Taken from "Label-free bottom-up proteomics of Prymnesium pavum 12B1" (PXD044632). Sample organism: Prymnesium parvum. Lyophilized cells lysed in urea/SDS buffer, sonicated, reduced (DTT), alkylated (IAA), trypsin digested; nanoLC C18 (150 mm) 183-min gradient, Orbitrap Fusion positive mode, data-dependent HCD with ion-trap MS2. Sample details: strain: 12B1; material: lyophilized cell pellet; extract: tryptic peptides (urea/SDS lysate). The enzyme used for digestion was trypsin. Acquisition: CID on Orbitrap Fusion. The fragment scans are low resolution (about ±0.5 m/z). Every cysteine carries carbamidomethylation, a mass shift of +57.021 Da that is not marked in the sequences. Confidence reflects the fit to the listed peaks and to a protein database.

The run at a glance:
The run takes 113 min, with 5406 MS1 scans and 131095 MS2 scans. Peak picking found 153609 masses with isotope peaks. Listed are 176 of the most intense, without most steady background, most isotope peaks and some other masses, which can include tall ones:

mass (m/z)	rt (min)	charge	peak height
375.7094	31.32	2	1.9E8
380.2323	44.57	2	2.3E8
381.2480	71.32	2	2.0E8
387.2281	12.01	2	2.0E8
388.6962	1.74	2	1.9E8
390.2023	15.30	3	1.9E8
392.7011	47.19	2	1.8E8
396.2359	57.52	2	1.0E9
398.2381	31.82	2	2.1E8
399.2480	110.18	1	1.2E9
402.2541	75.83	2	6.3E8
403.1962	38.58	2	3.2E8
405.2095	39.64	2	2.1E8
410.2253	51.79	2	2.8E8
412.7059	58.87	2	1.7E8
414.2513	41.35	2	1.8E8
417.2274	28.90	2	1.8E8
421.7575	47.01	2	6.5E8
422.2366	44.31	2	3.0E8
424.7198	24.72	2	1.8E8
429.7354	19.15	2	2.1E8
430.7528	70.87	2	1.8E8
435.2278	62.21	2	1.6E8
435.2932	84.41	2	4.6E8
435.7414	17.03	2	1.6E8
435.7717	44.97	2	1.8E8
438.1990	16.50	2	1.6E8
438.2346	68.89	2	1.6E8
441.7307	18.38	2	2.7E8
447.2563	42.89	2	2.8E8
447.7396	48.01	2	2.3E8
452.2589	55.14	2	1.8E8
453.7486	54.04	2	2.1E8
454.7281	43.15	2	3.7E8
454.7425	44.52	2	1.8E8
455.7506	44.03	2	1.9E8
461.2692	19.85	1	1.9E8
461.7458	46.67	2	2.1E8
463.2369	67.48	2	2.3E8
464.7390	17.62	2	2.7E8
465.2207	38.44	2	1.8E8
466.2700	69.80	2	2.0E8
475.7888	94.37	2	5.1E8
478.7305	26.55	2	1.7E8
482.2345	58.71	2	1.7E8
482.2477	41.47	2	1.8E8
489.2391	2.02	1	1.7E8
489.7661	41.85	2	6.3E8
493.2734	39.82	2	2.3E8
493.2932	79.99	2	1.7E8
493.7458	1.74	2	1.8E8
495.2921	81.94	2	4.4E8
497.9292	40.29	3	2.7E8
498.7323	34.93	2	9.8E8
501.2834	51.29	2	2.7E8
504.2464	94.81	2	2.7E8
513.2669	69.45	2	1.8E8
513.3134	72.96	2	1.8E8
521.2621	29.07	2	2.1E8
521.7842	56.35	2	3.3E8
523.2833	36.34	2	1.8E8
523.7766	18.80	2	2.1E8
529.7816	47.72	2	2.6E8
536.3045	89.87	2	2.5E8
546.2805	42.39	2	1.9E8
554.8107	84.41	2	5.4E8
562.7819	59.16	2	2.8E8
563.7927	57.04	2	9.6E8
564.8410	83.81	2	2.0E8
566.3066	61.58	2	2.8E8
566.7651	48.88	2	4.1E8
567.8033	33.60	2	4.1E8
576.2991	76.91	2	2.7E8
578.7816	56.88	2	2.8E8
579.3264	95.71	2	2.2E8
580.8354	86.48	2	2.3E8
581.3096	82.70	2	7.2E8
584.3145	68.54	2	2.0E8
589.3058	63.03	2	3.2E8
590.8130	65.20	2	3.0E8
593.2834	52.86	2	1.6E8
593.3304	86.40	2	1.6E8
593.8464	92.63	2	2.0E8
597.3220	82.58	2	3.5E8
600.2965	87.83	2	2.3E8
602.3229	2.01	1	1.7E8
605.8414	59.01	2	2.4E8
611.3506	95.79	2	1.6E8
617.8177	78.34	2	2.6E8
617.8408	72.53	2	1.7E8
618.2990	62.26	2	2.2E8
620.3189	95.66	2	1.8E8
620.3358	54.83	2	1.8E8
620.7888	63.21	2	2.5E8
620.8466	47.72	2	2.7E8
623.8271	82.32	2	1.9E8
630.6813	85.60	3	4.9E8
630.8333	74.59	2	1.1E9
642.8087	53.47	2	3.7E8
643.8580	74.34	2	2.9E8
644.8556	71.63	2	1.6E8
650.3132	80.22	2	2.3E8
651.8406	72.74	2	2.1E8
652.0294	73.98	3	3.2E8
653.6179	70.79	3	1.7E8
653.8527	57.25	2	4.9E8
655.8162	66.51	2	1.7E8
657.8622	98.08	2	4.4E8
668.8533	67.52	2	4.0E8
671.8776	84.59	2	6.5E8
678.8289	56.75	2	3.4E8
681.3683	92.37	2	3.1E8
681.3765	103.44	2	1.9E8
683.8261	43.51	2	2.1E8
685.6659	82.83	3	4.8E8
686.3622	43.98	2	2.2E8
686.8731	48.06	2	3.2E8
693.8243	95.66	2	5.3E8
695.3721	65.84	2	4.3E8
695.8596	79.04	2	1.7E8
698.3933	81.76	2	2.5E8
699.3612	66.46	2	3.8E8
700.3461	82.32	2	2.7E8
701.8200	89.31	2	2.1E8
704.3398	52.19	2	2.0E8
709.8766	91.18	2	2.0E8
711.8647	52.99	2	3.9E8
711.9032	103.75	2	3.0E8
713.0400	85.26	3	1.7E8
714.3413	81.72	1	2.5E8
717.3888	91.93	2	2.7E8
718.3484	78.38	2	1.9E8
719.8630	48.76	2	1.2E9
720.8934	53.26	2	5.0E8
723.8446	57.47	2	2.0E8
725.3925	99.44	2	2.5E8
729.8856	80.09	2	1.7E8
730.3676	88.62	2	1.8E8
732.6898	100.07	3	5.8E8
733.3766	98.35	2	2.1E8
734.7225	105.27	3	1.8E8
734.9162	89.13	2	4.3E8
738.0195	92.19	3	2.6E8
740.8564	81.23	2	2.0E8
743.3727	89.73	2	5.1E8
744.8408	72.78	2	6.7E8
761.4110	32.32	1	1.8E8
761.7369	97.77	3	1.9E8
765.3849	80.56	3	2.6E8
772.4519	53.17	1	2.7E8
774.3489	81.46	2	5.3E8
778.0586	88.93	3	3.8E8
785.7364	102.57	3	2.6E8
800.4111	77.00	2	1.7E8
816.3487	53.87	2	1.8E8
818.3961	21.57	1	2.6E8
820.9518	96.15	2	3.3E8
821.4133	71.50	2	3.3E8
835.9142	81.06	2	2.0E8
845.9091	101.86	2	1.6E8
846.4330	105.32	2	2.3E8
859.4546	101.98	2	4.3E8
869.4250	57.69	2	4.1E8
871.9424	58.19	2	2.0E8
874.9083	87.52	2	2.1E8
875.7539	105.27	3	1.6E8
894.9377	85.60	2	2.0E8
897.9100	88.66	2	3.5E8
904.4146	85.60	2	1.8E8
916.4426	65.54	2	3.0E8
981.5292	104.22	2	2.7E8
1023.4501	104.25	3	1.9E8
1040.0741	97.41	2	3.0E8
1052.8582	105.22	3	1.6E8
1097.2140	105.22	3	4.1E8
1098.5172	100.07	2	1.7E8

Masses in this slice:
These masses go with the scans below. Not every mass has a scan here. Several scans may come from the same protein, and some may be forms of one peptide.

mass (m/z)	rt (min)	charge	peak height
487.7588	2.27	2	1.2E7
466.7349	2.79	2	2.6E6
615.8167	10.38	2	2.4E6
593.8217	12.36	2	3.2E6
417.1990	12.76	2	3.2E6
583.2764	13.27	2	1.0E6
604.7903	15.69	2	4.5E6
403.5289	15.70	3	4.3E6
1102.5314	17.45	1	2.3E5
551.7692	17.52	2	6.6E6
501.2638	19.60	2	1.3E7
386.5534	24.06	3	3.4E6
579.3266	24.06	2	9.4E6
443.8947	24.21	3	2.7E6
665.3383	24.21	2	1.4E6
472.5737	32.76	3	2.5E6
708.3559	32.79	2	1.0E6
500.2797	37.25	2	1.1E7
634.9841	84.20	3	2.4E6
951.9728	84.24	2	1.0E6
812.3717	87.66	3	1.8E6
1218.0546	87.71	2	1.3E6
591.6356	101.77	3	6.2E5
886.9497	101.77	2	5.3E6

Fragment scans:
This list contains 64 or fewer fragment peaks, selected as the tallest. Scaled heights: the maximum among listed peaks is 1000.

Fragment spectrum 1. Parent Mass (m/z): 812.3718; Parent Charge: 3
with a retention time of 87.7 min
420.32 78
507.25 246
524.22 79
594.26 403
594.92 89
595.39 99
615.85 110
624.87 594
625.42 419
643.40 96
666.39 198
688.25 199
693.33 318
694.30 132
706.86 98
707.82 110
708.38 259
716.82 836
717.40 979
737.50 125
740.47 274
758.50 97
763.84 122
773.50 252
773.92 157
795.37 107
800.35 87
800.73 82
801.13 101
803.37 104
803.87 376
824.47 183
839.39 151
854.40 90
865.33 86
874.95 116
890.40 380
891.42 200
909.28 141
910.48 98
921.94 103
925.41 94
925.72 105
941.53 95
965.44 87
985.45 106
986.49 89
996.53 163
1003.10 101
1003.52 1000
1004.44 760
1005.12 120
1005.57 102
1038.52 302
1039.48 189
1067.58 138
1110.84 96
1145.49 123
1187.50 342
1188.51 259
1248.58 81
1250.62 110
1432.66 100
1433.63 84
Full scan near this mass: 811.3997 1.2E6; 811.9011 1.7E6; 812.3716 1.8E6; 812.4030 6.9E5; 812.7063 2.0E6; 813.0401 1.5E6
Match: VVQDDMSDLPSPIETDVSSDASK
Confidence: 0.90
Alternatives: none found
From: Methyl-accepting transducer domain-containing protein (AB1Y20_013149, A0AB34IMR1)
Fragment matches:
- 1003.52: b9+
- 716.82: y14++
- 1004.44: b9+ isotope
- 624.87: y12++
- 594.26: y6+
- 890.40: b8+
- 1187.50: b11+
- 693.33: y7+
- 1038.52: y10+
- 1188.51: b11+ isotope
- 773.50: y15++
- 507.25: y5+
- 688.25: b6+
- 1039.48: y10+ isotope
- 909.28: y9+
- 694.30: y7+ isotope
- 1145.49: b22++
- 763.84: b14++
- 985.45: b9-H2O+
- 1432.66: y14+
- 910.48: y9+ isotope
- 965.44: b18++
- 1433.63: y14+ isotope
- 1248.58: y12+
- 420.32: y4+

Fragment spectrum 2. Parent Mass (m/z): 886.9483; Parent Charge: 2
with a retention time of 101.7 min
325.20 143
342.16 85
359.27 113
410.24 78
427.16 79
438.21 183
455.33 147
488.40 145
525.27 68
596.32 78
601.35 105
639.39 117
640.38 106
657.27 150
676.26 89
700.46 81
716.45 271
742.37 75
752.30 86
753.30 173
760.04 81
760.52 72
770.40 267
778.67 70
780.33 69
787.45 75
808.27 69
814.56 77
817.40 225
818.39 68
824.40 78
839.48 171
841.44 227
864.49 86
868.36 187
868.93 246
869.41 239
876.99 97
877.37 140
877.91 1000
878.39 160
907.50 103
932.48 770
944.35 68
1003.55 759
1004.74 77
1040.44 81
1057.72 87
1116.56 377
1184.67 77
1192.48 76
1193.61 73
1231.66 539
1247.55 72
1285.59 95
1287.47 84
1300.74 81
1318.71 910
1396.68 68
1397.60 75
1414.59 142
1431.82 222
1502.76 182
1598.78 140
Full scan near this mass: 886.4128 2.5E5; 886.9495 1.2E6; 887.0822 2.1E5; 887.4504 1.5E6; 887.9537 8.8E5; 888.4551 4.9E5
Match: QAAALSDLADTDLEALR
Confidence: 0.99
Alternatives: none found
From: Methyl-accepting transducer domain-containing protein (AB1Y20_013149, A0AB34IMR1)
Fragment matches:
- 877.91: parent-H2O++
- 1318.71: y12+
- 932.48: y8+
- 1003.55: y9+
- 1231.66: y11+
- 1116.56: y10+
- 716.45: y6+
- 770.40: b8+
- 841.44: b9+
- 817.40: y7+
- 1431.82: y13+
- 438.21: b5-NH3+
- 1502.76: y14+
- 753.30: b8-NH3+
- 657.27: b7+
- 455.33: b5+
- 488.40: y4+
- 325.20: b4-NH3+
- 1414.59: b14+
- 1598.78: b16+
- 639.39: b7-H2O+
- 359.27: y3+
- 601.35: y5+
- 1285.59: b13+
- 752.30: b8-H2O+ or y14++
- 342.16: b4+
- 1040.44: b11-NH3+
- 427.16: a5+
- 824.40: b9-NH3+
- 1004.74: y9+ isotope
- 1397.60: b14-NH3+
- 787.45: y15++
- 742.37: a8+
- 525.27: b6-NH3+
- 818.39: y7+ isotope
- 1396.68: b14-H2O+

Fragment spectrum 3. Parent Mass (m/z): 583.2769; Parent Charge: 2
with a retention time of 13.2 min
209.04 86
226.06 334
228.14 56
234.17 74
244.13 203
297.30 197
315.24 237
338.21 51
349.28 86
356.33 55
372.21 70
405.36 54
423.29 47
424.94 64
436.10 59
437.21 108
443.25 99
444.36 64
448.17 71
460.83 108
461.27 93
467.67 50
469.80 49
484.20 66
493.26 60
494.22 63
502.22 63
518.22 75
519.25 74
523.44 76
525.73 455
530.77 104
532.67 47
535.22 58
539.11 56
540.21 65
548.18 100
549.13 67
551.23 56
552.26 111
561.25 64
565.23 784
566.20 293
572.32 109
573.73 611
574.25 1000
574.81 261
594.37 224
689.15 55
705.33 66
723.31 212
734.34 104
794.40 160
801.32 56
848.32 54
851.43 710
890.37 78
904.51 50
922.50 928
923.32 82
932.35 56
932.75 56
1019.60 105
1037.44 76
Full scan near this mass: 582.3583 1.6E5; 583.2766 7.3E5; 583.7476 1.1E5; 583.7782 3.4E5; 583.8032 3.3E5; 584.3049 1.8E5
Match: DKAGAEASAMSK
Confidence: 0.99
Alternatives: none found
From: Methyl-accepting transducer domain-containing protein (AB1Y20_013149, A0AB34IMR1)
Fragment matches:
- 574.25: parent-H2O++
- 922.50: y10+
- 851.43: y9+
- 525.73: y11++
- 226.06: b2-H2O+
- 315.24: b3+
- 594.37: y6+
- 723.31: y7+
- 244.13: b2+
- 297.30: b3-H2O+
- 794.40: y8+
- 572.32: b6+
- 1019.60: b11+
- 443.25: b5+
- 923.32: y10+ isotope
- 523.44: y5+
- 234.17: y2+
- 372.21: b4+
- 705.33: y7-H2O+
- 932.35: b10+
- 801.32: b9+

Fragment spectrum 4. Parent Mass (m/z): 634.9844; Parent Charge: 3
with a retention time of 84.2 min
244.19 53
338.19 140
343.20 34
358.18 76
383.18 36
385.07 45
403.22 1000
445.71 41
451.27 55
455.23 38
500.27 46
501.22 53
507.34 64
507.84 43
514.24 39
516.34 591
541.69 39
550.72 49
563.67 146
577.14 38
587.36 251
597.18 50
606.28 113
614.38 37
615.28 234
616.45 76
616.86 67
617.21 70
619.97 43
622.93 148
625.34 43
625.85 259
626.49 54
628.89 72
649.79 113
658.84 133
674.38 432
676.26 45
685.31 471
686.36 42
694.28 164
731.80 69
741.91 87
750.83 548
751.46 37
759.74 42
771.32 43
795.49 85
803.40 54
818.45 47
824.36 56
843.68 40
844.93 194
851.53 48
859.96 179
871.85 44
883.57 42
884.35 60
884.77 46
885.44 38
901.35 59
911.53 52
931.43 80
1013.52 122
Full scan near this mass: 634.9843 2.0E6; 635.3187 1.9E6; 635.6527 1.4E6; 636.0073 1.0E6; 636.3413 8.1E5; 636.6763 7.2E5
Match: AAELEKEIESESALPMR
Confidence: 0.99
Alternatives: none found
From: Methyl-accepting transducer domain-containing protein (AB1Y20_013149, A0AB34IMR1)
Fragment matches:
- 403.22: y3+
- 516.34: y4+
- 750.83: b14++
- 685.31: b13-H2O++
- 674.38: y6+
- 587.36: y5+
- 615.28: b11++
- 694.28: b13++
- 658.84: b12++
- 1013.52: b9+
- 649.79: b12-H2O++
- 606.28: b11-H2O++
- 741.91: b14-H2O++
- 803.40: y7+
- 244.19: a3+
- 625.34: b6-NH3+
- 771.32: b7+
- 445.71: y8++
- 514.24: b5+

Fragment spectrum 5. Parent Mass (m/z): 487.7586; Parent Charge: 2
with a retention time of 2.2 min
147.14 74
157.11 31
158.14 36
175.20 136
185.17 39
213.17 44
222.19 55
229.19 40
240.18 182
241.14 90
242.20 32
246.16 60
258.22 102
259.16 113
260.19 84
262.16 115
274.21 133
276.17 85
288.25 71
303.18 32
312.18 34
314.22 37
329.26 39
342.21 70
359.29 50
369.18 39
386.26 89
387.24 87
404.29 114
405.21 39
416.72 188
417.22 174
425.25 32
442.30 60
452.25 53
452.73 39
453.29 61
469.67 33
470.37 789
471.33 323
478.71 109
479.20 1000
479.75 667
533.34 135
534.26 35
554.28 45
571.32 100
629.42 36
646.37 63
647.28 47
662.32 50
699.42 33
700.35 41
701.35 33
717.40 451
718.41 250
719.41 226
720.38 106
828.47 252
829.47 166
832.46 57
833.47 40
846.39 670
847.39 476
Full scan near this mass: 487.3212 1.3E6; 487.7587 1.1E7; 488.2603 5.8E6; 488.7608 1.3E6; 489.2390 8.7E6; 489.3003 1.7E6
Match: KEALEQEK
Confidence: 0.99
Alternatives: none found
From: Methyl-accepting transducer domain-containing protein (AB1Y20_013149, A0AB34IMR1)
Fragment matches:
- 479.20: parent-H2O++
- 846.39: y7+
- 479.75: parent-NH3++
- 717.40: y6+
- 828.47: b7+
- 718.41: y6+ isotope
- 240.18: b2-H2O+
- 533.34: y4+
- 404.29: y3+
- 259.16: y2-NH3+
- 258.22: b2+
- 571.32: b5+
- 386.26: y3-H2O+
- 276.17: y2+
- 147.14: y1+
- 646.37: y5+
- 442.30: b4+
- 359.29: y6++
- 554.28: b5-NH3+
- 700.35: y6-NH3+
- 329.26: b3+
- 405.21: y3+ isotope
- 629.42: y5-NH3+
- 534.26: y4+ isotope
- 312.18: b3-NH3+
- 425.25: b4-NH3+

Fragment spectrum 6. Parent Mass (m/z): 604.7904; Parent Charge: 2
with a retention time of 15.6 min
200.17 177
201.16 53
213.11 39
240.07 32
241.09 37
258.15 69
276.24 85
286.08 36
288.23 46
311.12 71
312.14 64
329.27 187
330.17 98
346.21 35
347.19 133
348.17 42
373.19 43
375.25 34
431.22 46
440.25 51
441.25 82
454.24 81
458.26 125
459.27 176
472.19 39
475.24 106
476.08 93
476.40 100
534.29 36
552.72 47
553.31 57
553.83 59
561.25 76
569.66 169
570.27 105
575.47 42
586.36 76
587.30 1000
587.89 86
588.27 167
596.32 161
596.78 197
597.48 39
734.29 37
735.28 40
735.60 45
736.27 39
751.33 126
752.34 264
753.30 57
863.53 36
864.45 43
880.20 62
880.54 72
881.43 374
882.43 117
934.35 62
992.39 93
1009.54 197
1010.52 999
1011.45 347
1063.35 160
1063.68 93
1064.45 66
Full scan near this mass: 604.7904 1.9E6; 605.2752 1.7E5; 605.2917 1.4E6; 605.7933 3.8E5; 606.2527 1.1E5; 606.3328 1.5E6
Match: AKEEFEQAEK
Confidence: 0.99
Alternatives: none found
From: Methyl-accepting transducer domain-containing protein (AB1Y20_013149, A0AB34IMR1)
Fragment matches:
- 587.30: b5-H2O+ or y5-NH3+
- 1009.54: y8+
- 329.27: b3+
- 200.17: b2+
- 347.19: y3+
- 751.33: y6+
- 458.26: b4+
- 475.24: y4+
- 992.39: y8-NH3+
- 276.24: y2+
- 441.25: b4-NH3+
- 586.36: y5-H2O+
- 880.54: y7+
- 311.12: b3-H2O+
- 258.15: y2-H2O+
- 440.25: b4-H2O+

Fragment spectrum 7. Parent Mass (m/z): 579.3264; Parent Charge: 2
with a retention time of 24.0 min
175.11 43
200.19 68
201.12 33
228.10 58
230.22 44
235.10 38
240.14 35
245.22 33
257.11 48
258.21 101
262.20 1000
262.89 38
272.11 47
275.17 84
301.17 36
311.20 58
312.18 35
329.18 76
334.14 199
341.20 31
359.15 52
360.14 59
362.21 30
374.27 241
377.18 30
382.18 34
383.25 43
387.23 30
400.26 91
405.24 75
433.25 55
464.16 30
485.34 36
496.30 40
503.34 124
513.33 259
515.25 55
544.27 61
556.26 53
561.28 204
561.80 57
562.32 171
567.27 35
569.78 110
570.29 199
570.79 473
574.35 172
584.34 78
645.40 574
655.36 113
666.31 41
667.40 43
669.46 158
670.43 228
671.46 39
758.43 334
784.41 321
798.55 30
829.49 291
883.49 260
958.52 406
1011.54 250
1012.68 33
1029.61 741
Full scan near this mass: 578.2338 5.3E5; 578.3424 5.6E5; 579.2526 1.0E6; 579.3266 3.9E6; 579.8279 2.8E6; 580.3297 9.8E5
Match: KAEALAAEVQK
Confidence: 0.99
Alternatives: none found
From: Methyl-accepting transducer domain-containing protein (AB1Y20_013149, A0AB34IMR1)
Fragment matches:
- 1029.61: y10+
- 645.40: y6+
- 570.79: parent-H2O++
- 958.52: y9+
- 758.43: y7+
- 784.41: b8+
- 829.49: y8+
- 883.49: b9+
- 513.33: b5+
- 1011.54: b10+
- 374.27: y3+
- 574.35: y5+
- 503.34: y4+
- 655.36: b7+
- 258.21: y2-NH3+
- 400.26: b4+
- 275.17: y2+
- 584.34: b6+
- 329.18: b3+
- 200.19: b2+
- 311.20: b3-H2O+
- 515.25: y10++
- 383.25: b4-NH3+
- 496.30: b5-NH3+
- 301.17: a3+
- 567.27: b6-NH3+
- 382.18: b4-H2O+
- 1012.68: b10+ isotope

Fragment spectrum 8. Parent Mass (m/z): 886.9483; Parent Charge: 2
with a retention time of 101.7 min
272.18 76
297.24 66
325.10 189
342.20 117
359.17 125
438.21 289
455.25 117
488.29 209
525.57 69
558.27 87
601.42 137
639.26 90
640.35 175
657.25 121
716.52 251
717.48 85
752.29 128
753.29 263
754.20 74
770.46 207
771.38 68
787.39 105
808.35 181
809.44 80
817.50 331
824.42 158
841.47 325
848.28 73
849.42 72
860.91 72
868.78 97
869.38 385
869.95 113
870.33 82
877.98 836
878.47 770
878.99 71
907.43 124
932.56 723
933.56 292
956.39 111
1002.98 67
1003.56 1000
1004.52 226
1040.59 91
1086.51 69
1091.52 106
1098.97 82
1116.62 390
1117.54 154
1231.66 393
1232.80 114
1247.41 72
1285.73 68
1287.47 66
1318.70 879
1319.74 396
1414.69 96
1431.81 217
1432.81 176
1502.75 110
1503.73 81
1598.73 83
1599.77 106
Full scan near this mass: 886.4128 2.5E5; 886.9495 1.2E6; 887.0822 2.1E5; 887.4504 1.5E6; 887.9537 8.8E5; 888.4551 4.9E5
The same precursor as scan 2 and at about the same time. Recurring here: that scan's y8+, y9+, y10+, y11+, y12+, y13+, y14+ and y15++.
Match: QAAALSDLADTDLEALR
Confidence: 0.99
Alternatives: none found
From: Methyl-accepting transducer domain-containing protein (AB1Y20_013149, A0AB34IMR1)
Fragment matches:
- 1003.56: y9+
- 1318.70: y12+
- 877.98: parent-H2O++
- 932.56: y8+
- 1319.74: y12+ isotope
- 1231.66: y11+
- 1116.62: y10+
- 817.50: y7+
- 841.47: b9+
- 933.56: y8+ isotope
- 438.21: b5-NH3+
- 716.52: y6+ or y13++
- 1004.52: y9+ isotope
- 1431.81: y13+
- 488.29: y4+
- 770.46: b8+
- 325.10: b4-NH3+
- 1432.81: y13+ isotope
- 640.35: b7-NH3+
- 824.42: b9-NH3+
- 1117.54: y10+ isotope
- 601.42: y5+
- 359.17: y3+
- 657.25: b7+
- 342.20: b4+
- 455.25: b5+
- 1232.80: y11+ isotope
- 956.39: b10+
- 1502.75: y14+
- 787.39: y15++
- 1414.69: b14+
- 1040.59: b11-NH3+
- 639.26: b7-H2O+
- 1598.73: b16+
- 1503.73: y14+ isotope
- 1285.73: b13+
- 771.38: b8+ isotope

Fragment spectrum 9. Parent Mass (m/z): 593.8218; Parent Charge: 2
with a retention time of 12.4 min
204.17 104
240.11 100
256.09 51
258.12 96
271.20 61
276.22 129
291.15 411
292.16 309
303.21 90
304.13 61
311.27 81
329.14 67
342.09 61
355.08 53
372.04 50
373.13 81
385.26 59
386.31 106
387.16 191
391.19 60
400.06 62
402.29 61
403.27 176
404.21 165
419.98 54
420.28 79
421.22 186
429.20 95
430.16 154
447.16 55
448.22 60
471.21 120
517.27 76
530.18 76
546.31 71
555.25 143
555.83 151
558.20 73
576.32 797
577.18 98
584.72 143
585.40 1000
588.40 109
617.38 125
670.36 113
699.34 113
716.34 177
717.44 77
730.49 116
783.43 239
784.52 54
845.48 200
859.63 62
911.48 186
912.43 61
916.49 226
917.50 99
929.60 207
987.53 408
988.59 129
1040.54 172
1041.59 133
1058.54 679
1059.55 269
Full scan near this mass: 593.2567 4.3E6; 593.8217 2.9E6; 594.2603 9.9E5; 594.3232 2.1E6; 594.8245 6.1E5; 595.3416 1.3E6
Match: KAAAEQAIQEK
Confidence: 0.99
Alternatives: none found
From: Methyl-accepting transducer domain-containing protein (AB1Y20_013149, A0AB34IMR1)
Fragment matches:
- 1058.54: y10+
- 291.15: b6-H2O++
- 987.53: y9+
- 1059.55: y10+ isotope
- 783.43: b8+
- 916.49: y8+
- 845.48: y7+
- 387.16: y3-NH3+
- 911.48: b9+
- 716.34: y6+
- 1040.54: b10+
- 404.21: y3+
- 584.72: parent-H2O++
- 1041.59: b10+ isotope
- 988.59: y9+ isotope
- 276.22: y2+
- 471.21: b5+
- 670.36: b7+
- 699.34: y6-NH3+
- 588.40: y5+
- 917.50: y8+ isotope
- 258.12: y2-H2O+
- 717.44: y6+ isotope
- 517.27: y4+
- 271.20: b3+
- 912.43: b9+ isotope
- 342.09: b4+
- 784.52: b8+ isotope

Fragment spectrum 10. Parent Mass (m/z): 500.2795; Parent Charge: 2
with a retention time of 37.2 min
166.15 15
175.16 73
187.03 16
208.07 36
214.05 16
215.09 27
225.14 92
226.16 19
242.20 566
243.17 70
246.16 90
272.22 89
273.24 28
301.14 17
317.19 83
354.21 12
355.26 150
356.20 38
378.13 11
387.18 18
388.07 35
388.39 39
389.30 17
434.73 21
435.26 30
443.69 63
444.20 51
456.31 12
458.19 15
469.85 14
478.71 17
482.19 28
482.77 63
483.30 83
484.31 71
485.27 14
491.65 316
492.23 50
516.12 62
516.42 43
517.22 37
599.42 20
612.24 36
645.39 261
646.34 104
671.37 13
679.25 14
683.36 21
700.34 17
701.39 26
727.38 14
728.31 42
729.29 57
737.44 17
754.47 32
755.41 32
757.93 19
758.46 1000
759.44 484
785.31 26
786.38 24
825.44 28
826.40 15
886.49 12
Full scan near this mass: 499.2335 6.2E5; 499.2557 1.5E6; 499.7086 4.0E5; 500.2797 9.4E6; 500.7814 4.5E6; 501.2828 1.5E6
Match: IQLEQAAAR
Confidence: 0.99
Alternatives: none found
From: Methyl-accepting transducer domain-containing protein (AB1Y20_013149, A0AB34IMR1)
Fragment matches:
- 758.46: y7+
- 242.20: b2+
- 759.44: y7+ isotope
- 491.65: parent-H2O++
- 645.39: y6+
- 355.26: b3+
- 646.34: y6+ isotope
- 225.14: b2-NH3+
- 246.16: y2+
- 317.19: y3+
- 175.16: y1+
- 484.31: b4+
- 516.42: y5+
- 388.39: y4+
- 356.20: b3+ isotope
- 612.24: b5+
- 754.47: b7+
- 825.44: b8+
- 683.36: b6+
- 826.40: b8+ isotope
- 485.27: b4+ isotope

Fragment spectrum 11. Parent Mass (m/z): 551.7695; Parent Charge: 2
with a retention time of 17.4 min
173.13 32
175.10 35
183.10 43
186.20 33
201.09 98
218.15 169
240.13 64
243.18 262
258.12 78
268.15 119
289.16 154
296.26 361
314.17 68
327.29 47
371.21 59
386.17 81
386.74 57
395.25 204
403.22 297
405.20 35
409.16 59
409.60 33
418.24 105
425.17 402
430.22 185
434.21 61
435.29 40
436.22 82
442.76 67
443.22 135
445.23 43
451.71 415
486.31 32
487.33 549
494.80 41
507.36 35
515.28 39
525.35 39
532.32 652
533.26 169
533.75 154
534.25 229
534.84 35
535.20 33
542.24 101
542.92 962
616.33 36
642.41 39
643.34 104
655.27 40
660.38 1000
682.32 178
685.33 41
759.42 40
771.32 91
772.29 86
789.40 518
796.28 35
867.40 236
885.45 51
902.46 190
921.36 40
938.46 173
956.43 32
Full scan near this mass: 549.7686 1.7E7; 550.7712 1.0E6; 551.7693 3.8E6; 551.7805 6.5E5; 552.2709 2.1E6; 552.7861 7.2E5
Match: EALEQENAAK
Confidence: 0.99
Alternatives: none found
From: Methyl-accepting transducer domain-containing protein (AB1Y20_013149, A0AB34IMR1)
Fragment matches:
- 660.38: y6+
- 542.92: parent-H2O++
- 532.32: y5+
- 487.33: y9++
- 789.40: y7+
- 451.71: y8++
- 425.17: b4-H2O+
- 296.26: b3-H2O+
- 403.22: y4+
- 867.40: b8-H2O+
- 395.25: y7++
- 902.46: y8+
- 682.32: b6-H2O+
- 938.46: b9-H2O+
- 218.15: y2+
- 533.26: y5+ isotope
- 289.16: y3+
- 443.22: b4+
- 643.34: y6-NH3+
- 201.09: b2+
- 771.32: y7-H2O+
- 386.17: y4-NH3+ or y7-H2O++
- 314.17: b3+
- 183.10: b2-H2O+
- 642.41: y6-H2O+
- 515.28: y5-NH3+
- 796.28: b7-H2O+
- 173.13: a2+

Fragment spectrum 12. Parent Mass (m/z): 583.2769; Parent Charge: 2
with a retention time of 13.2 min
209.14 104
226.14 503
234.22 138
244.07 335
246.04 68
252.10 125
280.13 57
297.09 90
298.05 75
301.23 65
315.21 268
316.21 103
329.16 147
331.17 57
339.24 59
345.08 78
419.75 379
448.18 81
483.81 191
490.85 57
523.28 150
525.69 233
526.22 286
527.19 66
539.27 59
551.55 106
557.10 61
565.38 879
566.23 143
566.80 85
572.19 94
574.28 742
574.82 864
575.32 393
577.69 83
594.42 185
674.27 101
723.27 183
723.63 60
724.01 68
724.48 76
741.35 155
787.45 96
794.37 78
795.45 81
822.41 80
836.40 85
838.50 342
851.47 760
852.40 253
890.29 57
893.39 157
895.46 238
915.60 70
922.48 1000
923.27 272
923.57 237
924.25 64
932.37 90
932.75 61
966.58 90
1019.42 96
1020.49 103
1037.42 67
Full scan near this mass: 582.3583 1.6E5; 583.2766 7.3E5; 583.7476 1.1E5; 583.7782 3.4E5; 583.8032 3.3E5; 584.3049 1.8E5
The same precursor as scan 3 and at about the same time. Shared peaks include scan 3's b11+, y2+, y5+, y6+, y7+, y8+, y9+ and y10+.
Match: DKAGAEASAMSK
Confidence: 0.99
Alternatives: none found
From: Methyl-accepting transducer domain-containing protein (AB1Y20_013149, A0AB34IMR1)
Fragment matches:
- 922.48: y10+
- 851.47: y9+
- 574.28: parent-H2O++
- 226.14: b2-H2O+
- 244.07: b2+
- 315.21: b3+
- 852.40: y9+ isotope
- 594.42: y6+
- 723.27: y7+
- 523.28: y5+
- 234.22: y2+
- 1019.42: b11+
- 572.19: b6+
- 932.37: b10+
- 794.37: y8+

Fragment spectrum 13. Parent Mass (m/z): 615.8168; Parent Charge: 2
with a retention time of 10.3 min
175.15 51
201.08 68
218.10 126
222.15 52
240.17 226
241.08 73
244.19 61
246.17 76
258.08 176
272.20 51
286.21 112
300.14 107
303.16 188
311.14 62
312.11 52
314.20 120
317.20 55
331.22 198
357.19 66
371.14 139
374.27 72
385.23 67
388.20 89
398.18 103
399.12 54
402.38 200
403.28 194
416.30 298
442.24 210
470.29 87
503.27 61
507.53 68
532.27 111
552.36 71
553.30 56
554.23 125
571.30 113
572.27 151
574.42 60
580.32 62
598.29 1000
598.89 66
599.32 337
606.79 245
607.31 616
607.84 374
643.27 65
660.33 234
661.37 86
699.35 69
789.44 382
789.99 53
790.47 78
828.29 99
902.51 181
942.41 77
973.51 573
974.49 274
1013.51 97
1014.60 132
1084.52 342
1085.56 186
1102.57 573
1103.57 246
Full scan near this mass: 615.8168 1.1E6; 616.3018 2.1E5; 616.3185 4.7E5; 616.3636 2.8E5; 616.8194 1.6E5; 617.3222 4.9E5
Relative to scan 11, this peptide measures about 128.09 Da heavier. Shared peaks include that scan's y2+, y4+, y5+, y6+, y7+ and y8+. Shifted by that mass: scan 11's b3+ to 442.24 (b4+ here), b4+ to 571.30 (b5+ here).
Match: KEALEQENAAK
Confidence: 0.99
Alternatives: none found
From: Methyl-accepting transducer domain-containing protein (AB1Y20_013149, A0AB34IMR1)
Fragment matches:
- 607.31: parent-H2O++
- 973.51: y9+
- 1102.57: y10+
- 789.44: y7+
- 1084.52: b10+
- 974.49: y9+ isotope
- 1103.57: y10+ isotope
- 660.33: y6+
- 240.17: b2-H2O+
- 442.24: b4+
- 403.28: y4+
- 902.51: y8+
- 258.08: b2+
- 218.10: y2+
- 554.23: b5-NH3+
- 571.30: b5+
- 286.21: b5++
- 532.27: y5+
- 828.29: b7+
- 1013.51: b9+
- 661.37: y6+ isotope
- 942.41: b8+
- 699.35: b6+
- 201.08: y2-NH3+
- 385.23: y4-H2O+
- 643.27: y6-NH3+
- 311.14: b3-H2O+
- 272.20: y3-NH3+

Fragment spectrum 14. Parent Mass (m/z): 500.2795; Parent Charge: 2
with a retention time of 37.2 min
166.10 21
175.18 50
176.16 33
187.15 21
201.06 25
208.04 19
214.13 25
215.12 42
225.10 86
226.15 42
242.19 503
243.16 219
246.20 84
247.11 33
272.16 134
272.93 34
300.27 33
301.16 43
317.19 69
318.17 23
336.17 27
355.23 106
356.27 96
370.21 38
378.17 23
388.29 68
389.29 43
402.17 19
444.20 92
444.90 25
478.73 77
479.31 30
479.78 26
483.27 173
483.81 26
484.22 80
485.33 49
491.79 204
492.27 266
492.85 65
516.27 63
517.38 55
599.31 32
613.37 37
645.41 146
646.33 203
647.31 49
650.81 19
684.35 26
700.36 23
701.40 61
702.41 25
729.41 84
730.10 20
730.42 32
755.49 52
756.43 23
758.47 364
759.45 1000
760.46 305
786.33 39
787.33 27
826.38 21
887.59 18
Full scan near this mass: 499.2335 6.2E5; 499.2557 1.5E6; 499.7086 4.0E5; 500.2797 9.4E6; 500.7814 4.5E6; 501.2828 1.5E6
The same precursor as scan 10 and at about the same time. Shared peaks include scan 10's b3+, y1+, y2+, y3+, y4+, y5+, y6+ and y7+.
Match: IQLEQAAAR
Confidence: 0.99
Alternatives: none found
From: Methyl-accepting transducer domain-containing protein (AB1Y20_013149, A0AB34IMR1)
Fragment matches:
- 242.19: b2+
- 758.47: y7+
- 645.41: y6+
- 355.23: b3+
- 444.20: y8++
- 225.10: b2-NH3+
- 246.20: y2+
- 317.19: y3+
- 388.29: y4+
- 516.27: y5+
- 175.18: y1+
- 300.27: y3-NH3+
- 214.13: a2+

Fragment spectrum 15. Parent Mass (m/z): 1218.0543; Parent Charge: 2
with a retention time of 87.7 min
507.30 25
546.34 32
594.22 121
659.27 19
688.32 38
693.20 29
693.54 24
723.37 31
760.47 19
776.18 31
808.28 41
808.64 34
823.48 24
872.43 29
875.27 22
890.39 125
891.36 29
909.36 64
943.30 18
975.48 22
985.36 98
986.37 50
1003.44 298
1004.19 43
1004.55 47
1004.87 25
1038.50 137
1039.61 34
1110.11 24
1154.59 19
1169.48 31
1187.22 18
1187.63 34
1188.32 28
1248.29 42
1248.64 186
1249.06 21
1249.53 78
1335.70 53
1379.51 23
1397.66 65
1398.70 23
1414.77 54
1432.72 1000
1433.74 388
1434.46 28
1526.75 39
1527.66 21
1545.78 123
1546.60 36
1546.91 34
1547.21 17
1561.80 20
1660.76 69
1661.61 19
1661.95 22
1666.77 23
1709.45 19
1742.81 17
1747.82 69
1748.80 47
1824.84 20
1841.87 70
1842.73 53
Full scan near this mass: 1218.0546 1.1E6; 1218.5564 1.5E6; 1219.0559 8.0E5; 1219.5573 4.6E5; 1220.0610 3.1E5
The same neutral mass as scan 1, in a different charge state and at about the same time. Shared peaks include that scan's b11+, y5+, y6+, y7+, y9+, y10+, y12+ and y14+.
Match: VVQDDMSDLPSPIETDVSSDASK
Confidence: 0.99
Alternatives: none found
From: Methyl-accepting transducer domain-containing protein (AB1Y20_013149, A0AB34IMR1)
Fragment matches:
- 1432.72: y14+
- 1433.74: y14+ isotope
- 1003.44: b9+
- 1248.64: y12+
- 1038.50: y10+
- 890.39: b8+
- 1545.78: y15+
- 594.22: y6+
- 985.36: b9-H2O+
- 1841.87: b17+
- 1660.76: y16+
- 1747.82: y17+
- 1397.66: b13+
- 909.36: y9+
- 1414.77: y14-H2O+
- 1335.70: y13+
- 1842.73: b17+ isotope
- 1748.80: y17+ isotope
- 808.28: y8+
- 1526.75: b14+
- 688.32: b6+
- 1546.60: y15+ isotope
- 1187.63: b11+
- 1039.61: y10+ isotope
- 1169.48: b11-H2O+
- 872.43: b8-H2O+
- 693.20: y7+
- 507.30: y5+
- 1398.70: b13+ isotope
- 975.48: a9+
- 1527.66: b14+ isotope
- 1824.84: b17-NH3+
- 1661.61: y16+ isotope
- 1742.81: b16+

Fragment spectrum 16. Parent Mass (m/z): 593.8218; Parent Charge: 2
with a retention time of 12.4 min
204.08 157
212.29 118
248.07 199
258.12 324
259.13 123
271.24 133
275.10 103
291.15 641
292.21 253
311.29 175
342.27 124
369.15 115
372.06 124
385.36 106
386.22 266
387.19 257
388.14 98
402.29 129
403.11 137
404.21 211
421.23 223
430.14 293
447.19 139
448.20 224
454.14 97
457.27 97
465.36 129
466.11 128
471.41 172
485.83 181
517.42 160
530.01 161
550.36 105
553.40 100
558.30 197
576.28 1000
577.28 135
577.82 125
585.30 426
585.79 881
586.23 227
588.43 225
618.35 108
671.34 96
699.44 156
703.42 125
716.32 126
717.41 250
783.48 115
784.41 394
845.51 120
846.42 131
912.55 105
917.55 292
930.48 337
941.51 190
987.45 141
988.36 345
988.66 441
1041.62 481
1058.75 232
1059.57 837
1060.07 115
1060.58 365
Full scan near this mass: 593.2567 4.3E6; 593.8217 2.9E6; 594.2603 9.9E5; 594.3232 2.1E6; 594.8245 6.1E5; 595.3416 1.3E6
The same precursor as scan 9 and at about the same time. Shared peaks include that scan's b8+, y3+, y4+, y5+, y6+, y7+, y9+ and y10+.
Match: KAAAEQAIQEK
Confidence: 0.98
Alternatives: none found
From: Methyl-accepting transducer domain-containing protein (AB1Y20_013149, A0AB34IMR1)
Fragment matches:
- 585.79: parent-NH3++
- 585.30: parent-H2O++
- 1058.75: y10+
- 588.43: y5+
- 404.21: y3+
- 471.41: b5+
- 530.01: y10++
- 517.42: y4+
- 699.44: y6-NH3+
- 987.45: y9+
- 271.24: b3+
- 716.32: y6+
- 342.27: b4+
- 845.51: y7+
- 783.48: b8+

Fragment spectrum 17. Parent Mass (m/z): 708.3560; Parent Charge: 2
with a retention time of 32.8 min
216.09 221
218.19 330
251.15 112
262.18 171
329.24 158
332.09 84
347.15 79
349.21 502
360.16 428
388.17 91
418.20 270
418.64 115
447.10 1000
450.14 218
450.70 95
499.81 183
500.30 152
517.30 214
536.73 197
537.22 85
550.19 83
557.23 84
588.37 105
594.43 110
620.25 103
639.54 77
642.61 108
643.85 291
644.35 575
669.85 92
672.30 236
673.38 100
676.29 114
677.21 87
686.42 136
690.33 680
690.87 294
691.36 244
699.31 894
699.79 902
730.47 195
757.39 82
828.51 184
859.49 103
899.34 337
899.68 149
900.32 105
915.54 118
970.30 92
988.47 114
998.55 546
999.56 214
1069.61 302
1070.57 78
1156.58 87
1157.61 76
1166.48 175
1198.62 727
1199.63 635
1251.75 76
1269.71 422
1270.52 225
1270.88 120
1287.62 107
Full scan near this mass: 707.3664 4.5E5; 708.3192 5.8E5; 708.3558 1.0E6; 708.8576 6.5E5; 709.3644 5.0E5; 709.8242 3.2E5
Match: EAAREEAAAVAEAK
Confidence: 0.99
Alternatives: none found
From: Methyl-accepting transducer domain-containing protein (AB1Y20_013149, A0AB34IMR1)
Fragment matches:
- 699.79: parent-H2O++
- 1198.62: b12+
- 1199.63: b12+ isotope
- 998.55: b10+
- 1269.71: b13+
- 899.34: b9+
- 218.19: y2+
- 1069.61: b11+
- 643.85: y13++
- 418.20: y4+
- 1270.52: b13+ isotope
- 517.30: y5+
- 999.56: b10+ isotope
- 730.47: y8+
- 828.51: b8+
- 499.81: b10++
- 329.24: y3-H2O+
- 500.30: y5-NH3+
- 686.42: b6+
- 988.47: y10+
- 588.37: y6+
- 859.49: y9+
- 557.23: b5+
- 757.39: b7+
- 347.15: y3+
- 1070.57: b11+ isotope
- 1251.75: b13-H2O+

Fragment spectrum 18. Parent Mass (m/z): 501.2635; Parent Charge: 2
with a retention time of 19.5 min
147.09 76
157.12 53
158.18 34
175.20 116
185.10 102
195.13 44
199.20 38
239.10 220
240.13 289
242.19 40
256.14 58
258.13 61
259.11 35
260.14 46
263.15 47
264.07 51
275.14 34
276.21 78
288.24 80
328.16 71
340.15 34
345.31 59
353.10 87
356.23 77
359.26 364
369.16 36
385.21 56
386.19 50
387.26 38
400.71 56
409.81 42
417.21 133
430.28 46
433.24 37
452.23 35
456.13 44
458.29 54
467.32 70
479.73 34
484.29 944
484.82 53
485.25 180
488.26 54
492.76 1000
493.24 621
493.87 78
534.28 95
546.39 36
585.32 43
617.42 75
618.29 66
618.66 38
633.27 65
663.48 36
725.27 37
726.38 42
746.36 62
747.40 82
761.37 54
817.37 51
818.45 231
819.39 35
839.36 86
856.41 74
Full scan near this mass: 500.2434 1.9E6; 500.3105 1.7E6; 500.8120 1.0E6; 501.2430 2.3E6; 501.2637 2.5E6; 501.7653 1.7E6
Match: ALAEAEAAQK
Confidence: 0.65
Alternatives: LAAEAELER [0.35]
Another sequence also explains some of the peaks.
From: Methyl-accepting transducer domain-containing protein (AB1Y20_013149, A0AB34IMR1), if the peptide is right
Fragment matches for the first candidate:
- 493.24: parent-NH3++
- 239.10: b3-NH3+
- 417.21: y4+
- 185.10: b2+
- 147.09: y1+
- 617.42: y6+
- 328.16: y3-H2O+
- 746.36: y7+
- 258.13: y2-NH3+
- 256.14: b3+
- 385.21: b4+
- 157.12: a2+
- 817.37: y8+
- 456.13: b5+
- 585.32: b6+
- 546.39: y5+
- 275.14: y2+

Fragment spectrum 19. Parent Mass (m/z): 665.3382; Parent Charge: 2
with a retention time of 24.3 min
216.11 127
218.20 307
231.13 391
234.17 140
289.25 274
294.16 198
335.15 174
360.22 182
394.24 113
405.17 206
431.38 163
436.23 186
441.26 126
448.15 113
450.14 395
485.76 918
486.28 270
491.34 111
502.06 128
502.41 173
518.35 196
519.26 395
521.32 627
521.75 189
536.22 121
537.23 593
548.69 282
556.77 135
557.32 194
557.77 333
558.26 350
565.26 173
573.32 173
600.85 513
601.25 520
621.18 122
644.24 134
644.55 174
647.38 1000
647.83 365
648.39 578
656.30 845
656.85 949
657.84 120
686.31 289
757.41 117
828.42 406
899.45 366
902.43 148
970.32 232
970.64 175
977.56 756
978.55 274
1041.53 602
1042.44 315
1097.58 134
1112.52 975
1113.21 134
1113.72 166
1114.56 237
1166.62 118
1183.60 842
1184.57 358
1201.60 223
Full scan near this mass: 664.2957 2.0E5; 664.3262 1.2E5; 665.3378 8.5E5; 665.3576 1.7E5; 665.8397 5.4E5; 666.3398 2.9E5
Match: EAAREEAAAAAAAK
Confidence: 0.99
Alternatives: none found
From: Methyl-accepting transducer domain-containing protein (AB1Y20_013149, A0AB34IMR1)
Fragment matches:
- 1112.52: b12+
- 485.76: b10++
- 656.30: parent-H2O++
- 1183.60: b13+
- 1041.53: b11+
- 600.85: y13++
- 828.42: b8+
- 899.45: b9+
- 1184.57: b13+ isotope
- 1042.44: b11+ isotope
- 218.20: y2+
- 686.31: b6+
- 289.25: y3+
- 557.32: b5+
- 360.22: y4+
- 644.55: y8+
- 565.26: y12++
- 502.41: y6+
- 573.32: y7+
- 431.38: y5+
- 902.43: y10+
- 1166.62: b13-NH3+
- 757.41: b7+

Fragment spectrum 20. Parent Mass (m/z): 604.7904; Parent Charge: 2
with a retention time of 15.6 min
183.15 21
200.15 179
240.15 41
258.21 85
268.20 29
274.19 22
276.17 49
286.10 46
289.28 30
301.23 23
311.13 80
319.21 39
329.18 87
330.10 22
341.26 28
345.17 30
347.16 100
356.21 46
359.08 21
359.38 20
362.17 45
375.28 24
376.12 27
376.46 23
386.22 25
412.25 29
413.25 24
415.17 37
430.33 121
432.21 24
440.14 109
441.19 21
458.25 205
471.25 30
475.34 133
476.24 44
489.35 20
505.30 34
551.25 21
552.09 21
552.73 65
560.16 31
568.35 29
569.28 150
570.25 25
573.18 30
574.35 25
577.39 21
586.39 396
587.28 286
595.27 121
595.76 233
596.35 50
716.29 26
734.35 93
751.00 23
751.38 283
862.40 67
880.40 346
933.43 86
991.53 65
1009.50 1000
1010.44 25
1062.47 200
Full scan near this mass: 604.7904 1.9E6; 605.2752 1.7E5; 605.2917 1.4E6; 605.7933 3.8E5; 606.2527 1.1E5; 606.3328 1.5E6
Same precursor as scan 6 and at about the same time. Recurring here: scan 6's b3+, b4+, y2+, y3+, y4+, y6+, y7+ and y8+.
Match: AKEEFEQAEK
Confidence: 0.99
Alternatives: none found
From: Methyl-accepting transducer domain-containing protein (AB1Y20_013149, A0AB34IMR1)
Fragment matches:
- 1009.50: y8+
- 880.40: y7+
- 751.38: y6+
- 595.76: parent-H2O++
- 458.25: b4+
- 1062.47: b9+
- 200.15: b2+
- 569.28: y9++
- 475.34: y4+
- 430.33: a4+
- 440.14: b4-H2O+
- 347.16: y3+
- 734.35: b6+
- 329.18: b3+
- 933.43: b8+
- 258.21: y2-H2O+
- 311.13: b3-H2O+
- 991.53: y8-H2O+
- 276.17: y2+
- 476.24: y4+ isotope
- 505.30: y8++
- 716.29: b6-H2O+
- 1010.44: y8+ isotope
- 301.23: a3+
- 183.15: b2-NH3+

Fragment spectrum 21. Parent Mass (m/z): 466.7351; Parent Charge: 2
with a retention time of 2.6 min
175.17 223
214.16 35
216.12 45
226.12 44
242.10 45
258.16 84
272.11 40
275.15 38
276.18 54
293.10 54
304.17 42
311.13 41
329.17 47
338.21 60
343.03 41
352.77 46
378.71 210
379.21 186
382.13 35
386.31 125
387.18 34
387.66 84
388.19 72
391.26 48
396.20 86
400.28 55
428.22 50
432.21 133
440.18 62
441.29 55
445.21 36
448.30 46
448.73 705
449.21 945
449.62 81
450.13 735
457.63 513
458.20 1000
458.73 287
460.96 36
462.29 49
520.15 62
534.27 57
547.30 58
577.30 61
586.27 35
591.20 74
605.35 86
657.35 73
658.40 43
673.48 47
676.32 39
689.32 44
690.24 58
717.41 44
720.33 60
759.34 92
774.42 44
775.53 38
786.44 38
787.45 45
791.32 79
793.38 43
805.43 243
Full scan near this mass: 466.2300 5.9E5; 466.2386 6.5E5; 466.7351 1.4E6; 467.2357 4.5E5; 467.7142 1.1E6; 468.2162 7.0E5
Match: KEAEAQEK
Confidence: 0.30
Alternatives: ASTSEAPAAK [0.15]
Another sequence also explains some of the peaks.
From: Methyl-accepting transducer domain-containing protein (AB1Y20_013149, A0AB34IMR1), if the peptide is right
Fragment matches for the first candidate:
- 457.63: parent-H2O++
- 386.31: y3-H2O+
- 258.16: b2+
- 440.18: b4-H2O+
- 276.18: y2+
- 311.13: b3-H2O+
- 586.27: y5-H2O+

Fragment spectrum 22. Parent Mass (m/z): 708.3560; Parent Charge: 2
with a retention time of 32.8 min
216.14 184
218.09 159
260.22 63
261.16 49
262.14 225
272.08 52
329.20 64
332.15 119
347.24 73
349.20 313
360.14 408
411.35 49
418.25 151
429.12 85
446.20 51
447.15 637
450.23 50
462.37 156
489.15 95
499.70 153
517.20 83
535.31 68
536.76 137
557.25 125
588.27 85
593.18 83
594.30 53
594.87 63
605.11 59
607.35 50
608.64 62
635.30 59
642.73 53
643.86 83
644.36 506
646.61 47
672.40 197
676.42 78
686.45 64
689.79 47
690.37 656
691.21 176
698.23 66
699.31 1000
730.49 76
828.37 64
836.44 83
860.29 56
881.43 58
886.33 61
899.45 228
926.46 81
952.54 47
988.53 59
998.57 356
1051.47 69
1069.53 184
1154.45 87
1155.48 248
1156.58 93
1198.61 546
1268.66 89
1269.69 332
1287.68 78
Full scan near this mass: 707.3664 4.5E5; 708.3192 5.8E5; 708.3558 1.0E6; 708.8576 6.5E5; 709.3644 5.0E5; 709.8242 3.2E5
Same precursor as scan 17 and at about the same time. Recurring here: scan 17's y2+, y3+, y4+, y5+, y6+, y8+, y10+ and y13++.
Match: EAAREEAAAVAEAK
Confidence: 0.99
Alternatives: none found
From: Methyl-accepting transducer domain-containing protein (AB1Y20_013149, A0AB34IMR1)
Fragment matches:
- 699.31: parent-H2O++
- 1198.61: b12+
- 998.57: b10+
- 1269.69: b13+
- 899.45: b9+
- 1069.53: b11+
- 218.09: y2+
- 418.25: y4+
- 557.25: b5+
- 1268.66: y13-H2O+
- 588.27: y6+
- 517.20: y5+
- 643.86: y13++
- 730.49: y8+
- 347.24: y3+
- 1051.47: b11-H2O+
- 535.31: b11++
- 828.37: b8+
- 329.20: y3-H2O+
- 686.45: b6+
- 988.53: y10+
- 881.43: b9-H2O+
- 272.08: b3+
- 450.23: b9++
- 411.35: b4-NH3+

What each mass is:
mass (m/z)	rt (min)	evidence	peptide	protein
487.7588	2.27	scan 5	KEALEQEK	Methyl-accepting transducer domain-containing protein (A0AB34IMR1)
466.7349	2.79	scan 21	KEAEAQEK (only a guess)	Methyl-accepting transducer domain-containing protein (A0AB34IMR1), if the peptide is right
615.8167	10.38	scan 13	KEALEQENAAK	Methyl-accepting transducer domain-containing protein (A0AB34IMR1)
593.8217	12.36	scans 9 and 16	KAAAEQAIQEK	Methyl-accepting transducer domain-containing protein (A0AB34IMR1)
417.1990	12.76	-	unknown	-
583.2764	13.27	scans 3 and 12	DKAGAEASAMSK	Methyl-accepting transducer domain-containing protein (A0AB34IMR1)
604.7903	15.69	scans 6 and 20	AKEEFEQAEK	Methyl-accepting transducer domain-containing protein (A0AB34IMR1)
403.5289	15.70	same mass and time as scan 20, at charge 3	AKEEFEQAEK	Methyl-accepting transducer domain-containing protein (A0AB34IMR1)
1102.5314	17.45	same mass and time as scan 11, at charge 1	EALEQENAAK	Methyl-accepting transducer domain-containing protein (A0AB34IMR1)
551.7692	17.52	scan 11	EALEQENAAK	Methyl-accepting transducer domain-containing protein (A0AB34IMR1)
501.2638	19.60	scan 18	ALAEAEAAQK (uncertain)	Methyl-accepting transducer domain-containing protein (A0AB34IMR1), if the peptide is right
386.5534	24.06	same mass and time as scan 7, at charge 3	KAEALAAEVQK	Methyl-accepting transducer domain-containing protein (A0AB34IMR1)
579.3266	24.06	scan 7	KAEALAAEVQK	Methyl-accepting transducer domain-containing protein (A0AB34IMR1)
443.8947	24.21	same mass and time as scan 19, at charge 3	EAAREEAAAAAAAK	Methyl-accepting transducer domain-containing protein (A0AB34IMR1)
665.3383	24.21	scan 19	EAAREEAAAAAAAK	Methyl-accepting transducer domain-containing protein (A0AB34IMR1)
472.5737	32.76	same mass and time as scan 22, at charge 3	EAAREEAAAVAEAK	Methyl-accepting transducer domain-containing protein (A0AB34IMR1)
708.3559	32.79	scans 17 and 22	EAAREEAAAVAEAK	Methyl-accepting transducer domain-containing protein (A0AB34IMR1)
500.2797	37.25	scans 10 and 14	IQLEQAAAR	Methyl-accepting transducer domain-containing protein (A0AB34IMR1)
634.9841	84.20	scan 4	AAELEKEIESESALPMR	Methyl-accepting transducer domain-containing protein (A0AB34IMR1)
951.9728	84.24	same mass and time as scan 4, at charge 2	AAELEKEIESESALPMR	Methyl-accepting transducer domain-containing protein (A0AB34IMR1)
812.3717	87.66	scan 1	VVQDDMSDLPSPIETDVSSDASK	Methyl-accepting transducer domain-containing protein (A0AB34IMR1)
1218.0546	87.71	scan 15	VVQDDMSDLPSPIETDVSSDASK	Methyl-accepting transducer domain-containing protein (A0AB34IMR1)
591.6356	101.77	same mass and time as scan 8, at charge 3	QAAALSDLADTDLEALR	Methyl-accepting transducer domain-containing protein (A0AB34IMR1)
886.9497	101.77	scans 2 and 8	QAAALSDLADTDLEALR	Methyl-accepting transducer domain-containing protein (A0AB34IMR1)

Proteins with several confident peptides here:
- Scans 1, 2, 3, 4, 5, 6, 7, 8, 9, 10, 11, 12, 13, 14, 15, 16, 17, 19, 20 and 22: 13 peptides of Methyl-accepting transducer domain-containing protein (AB1Y20_013149, A0AB34IMR1). These scans cover residues 67-109, 399-406, 927-961, 1449-1459, 1666-1679, 1732-1754, 1773-1784 and 2418-2428 of its 2520 residues. Scans 18 and 21 may belong here too.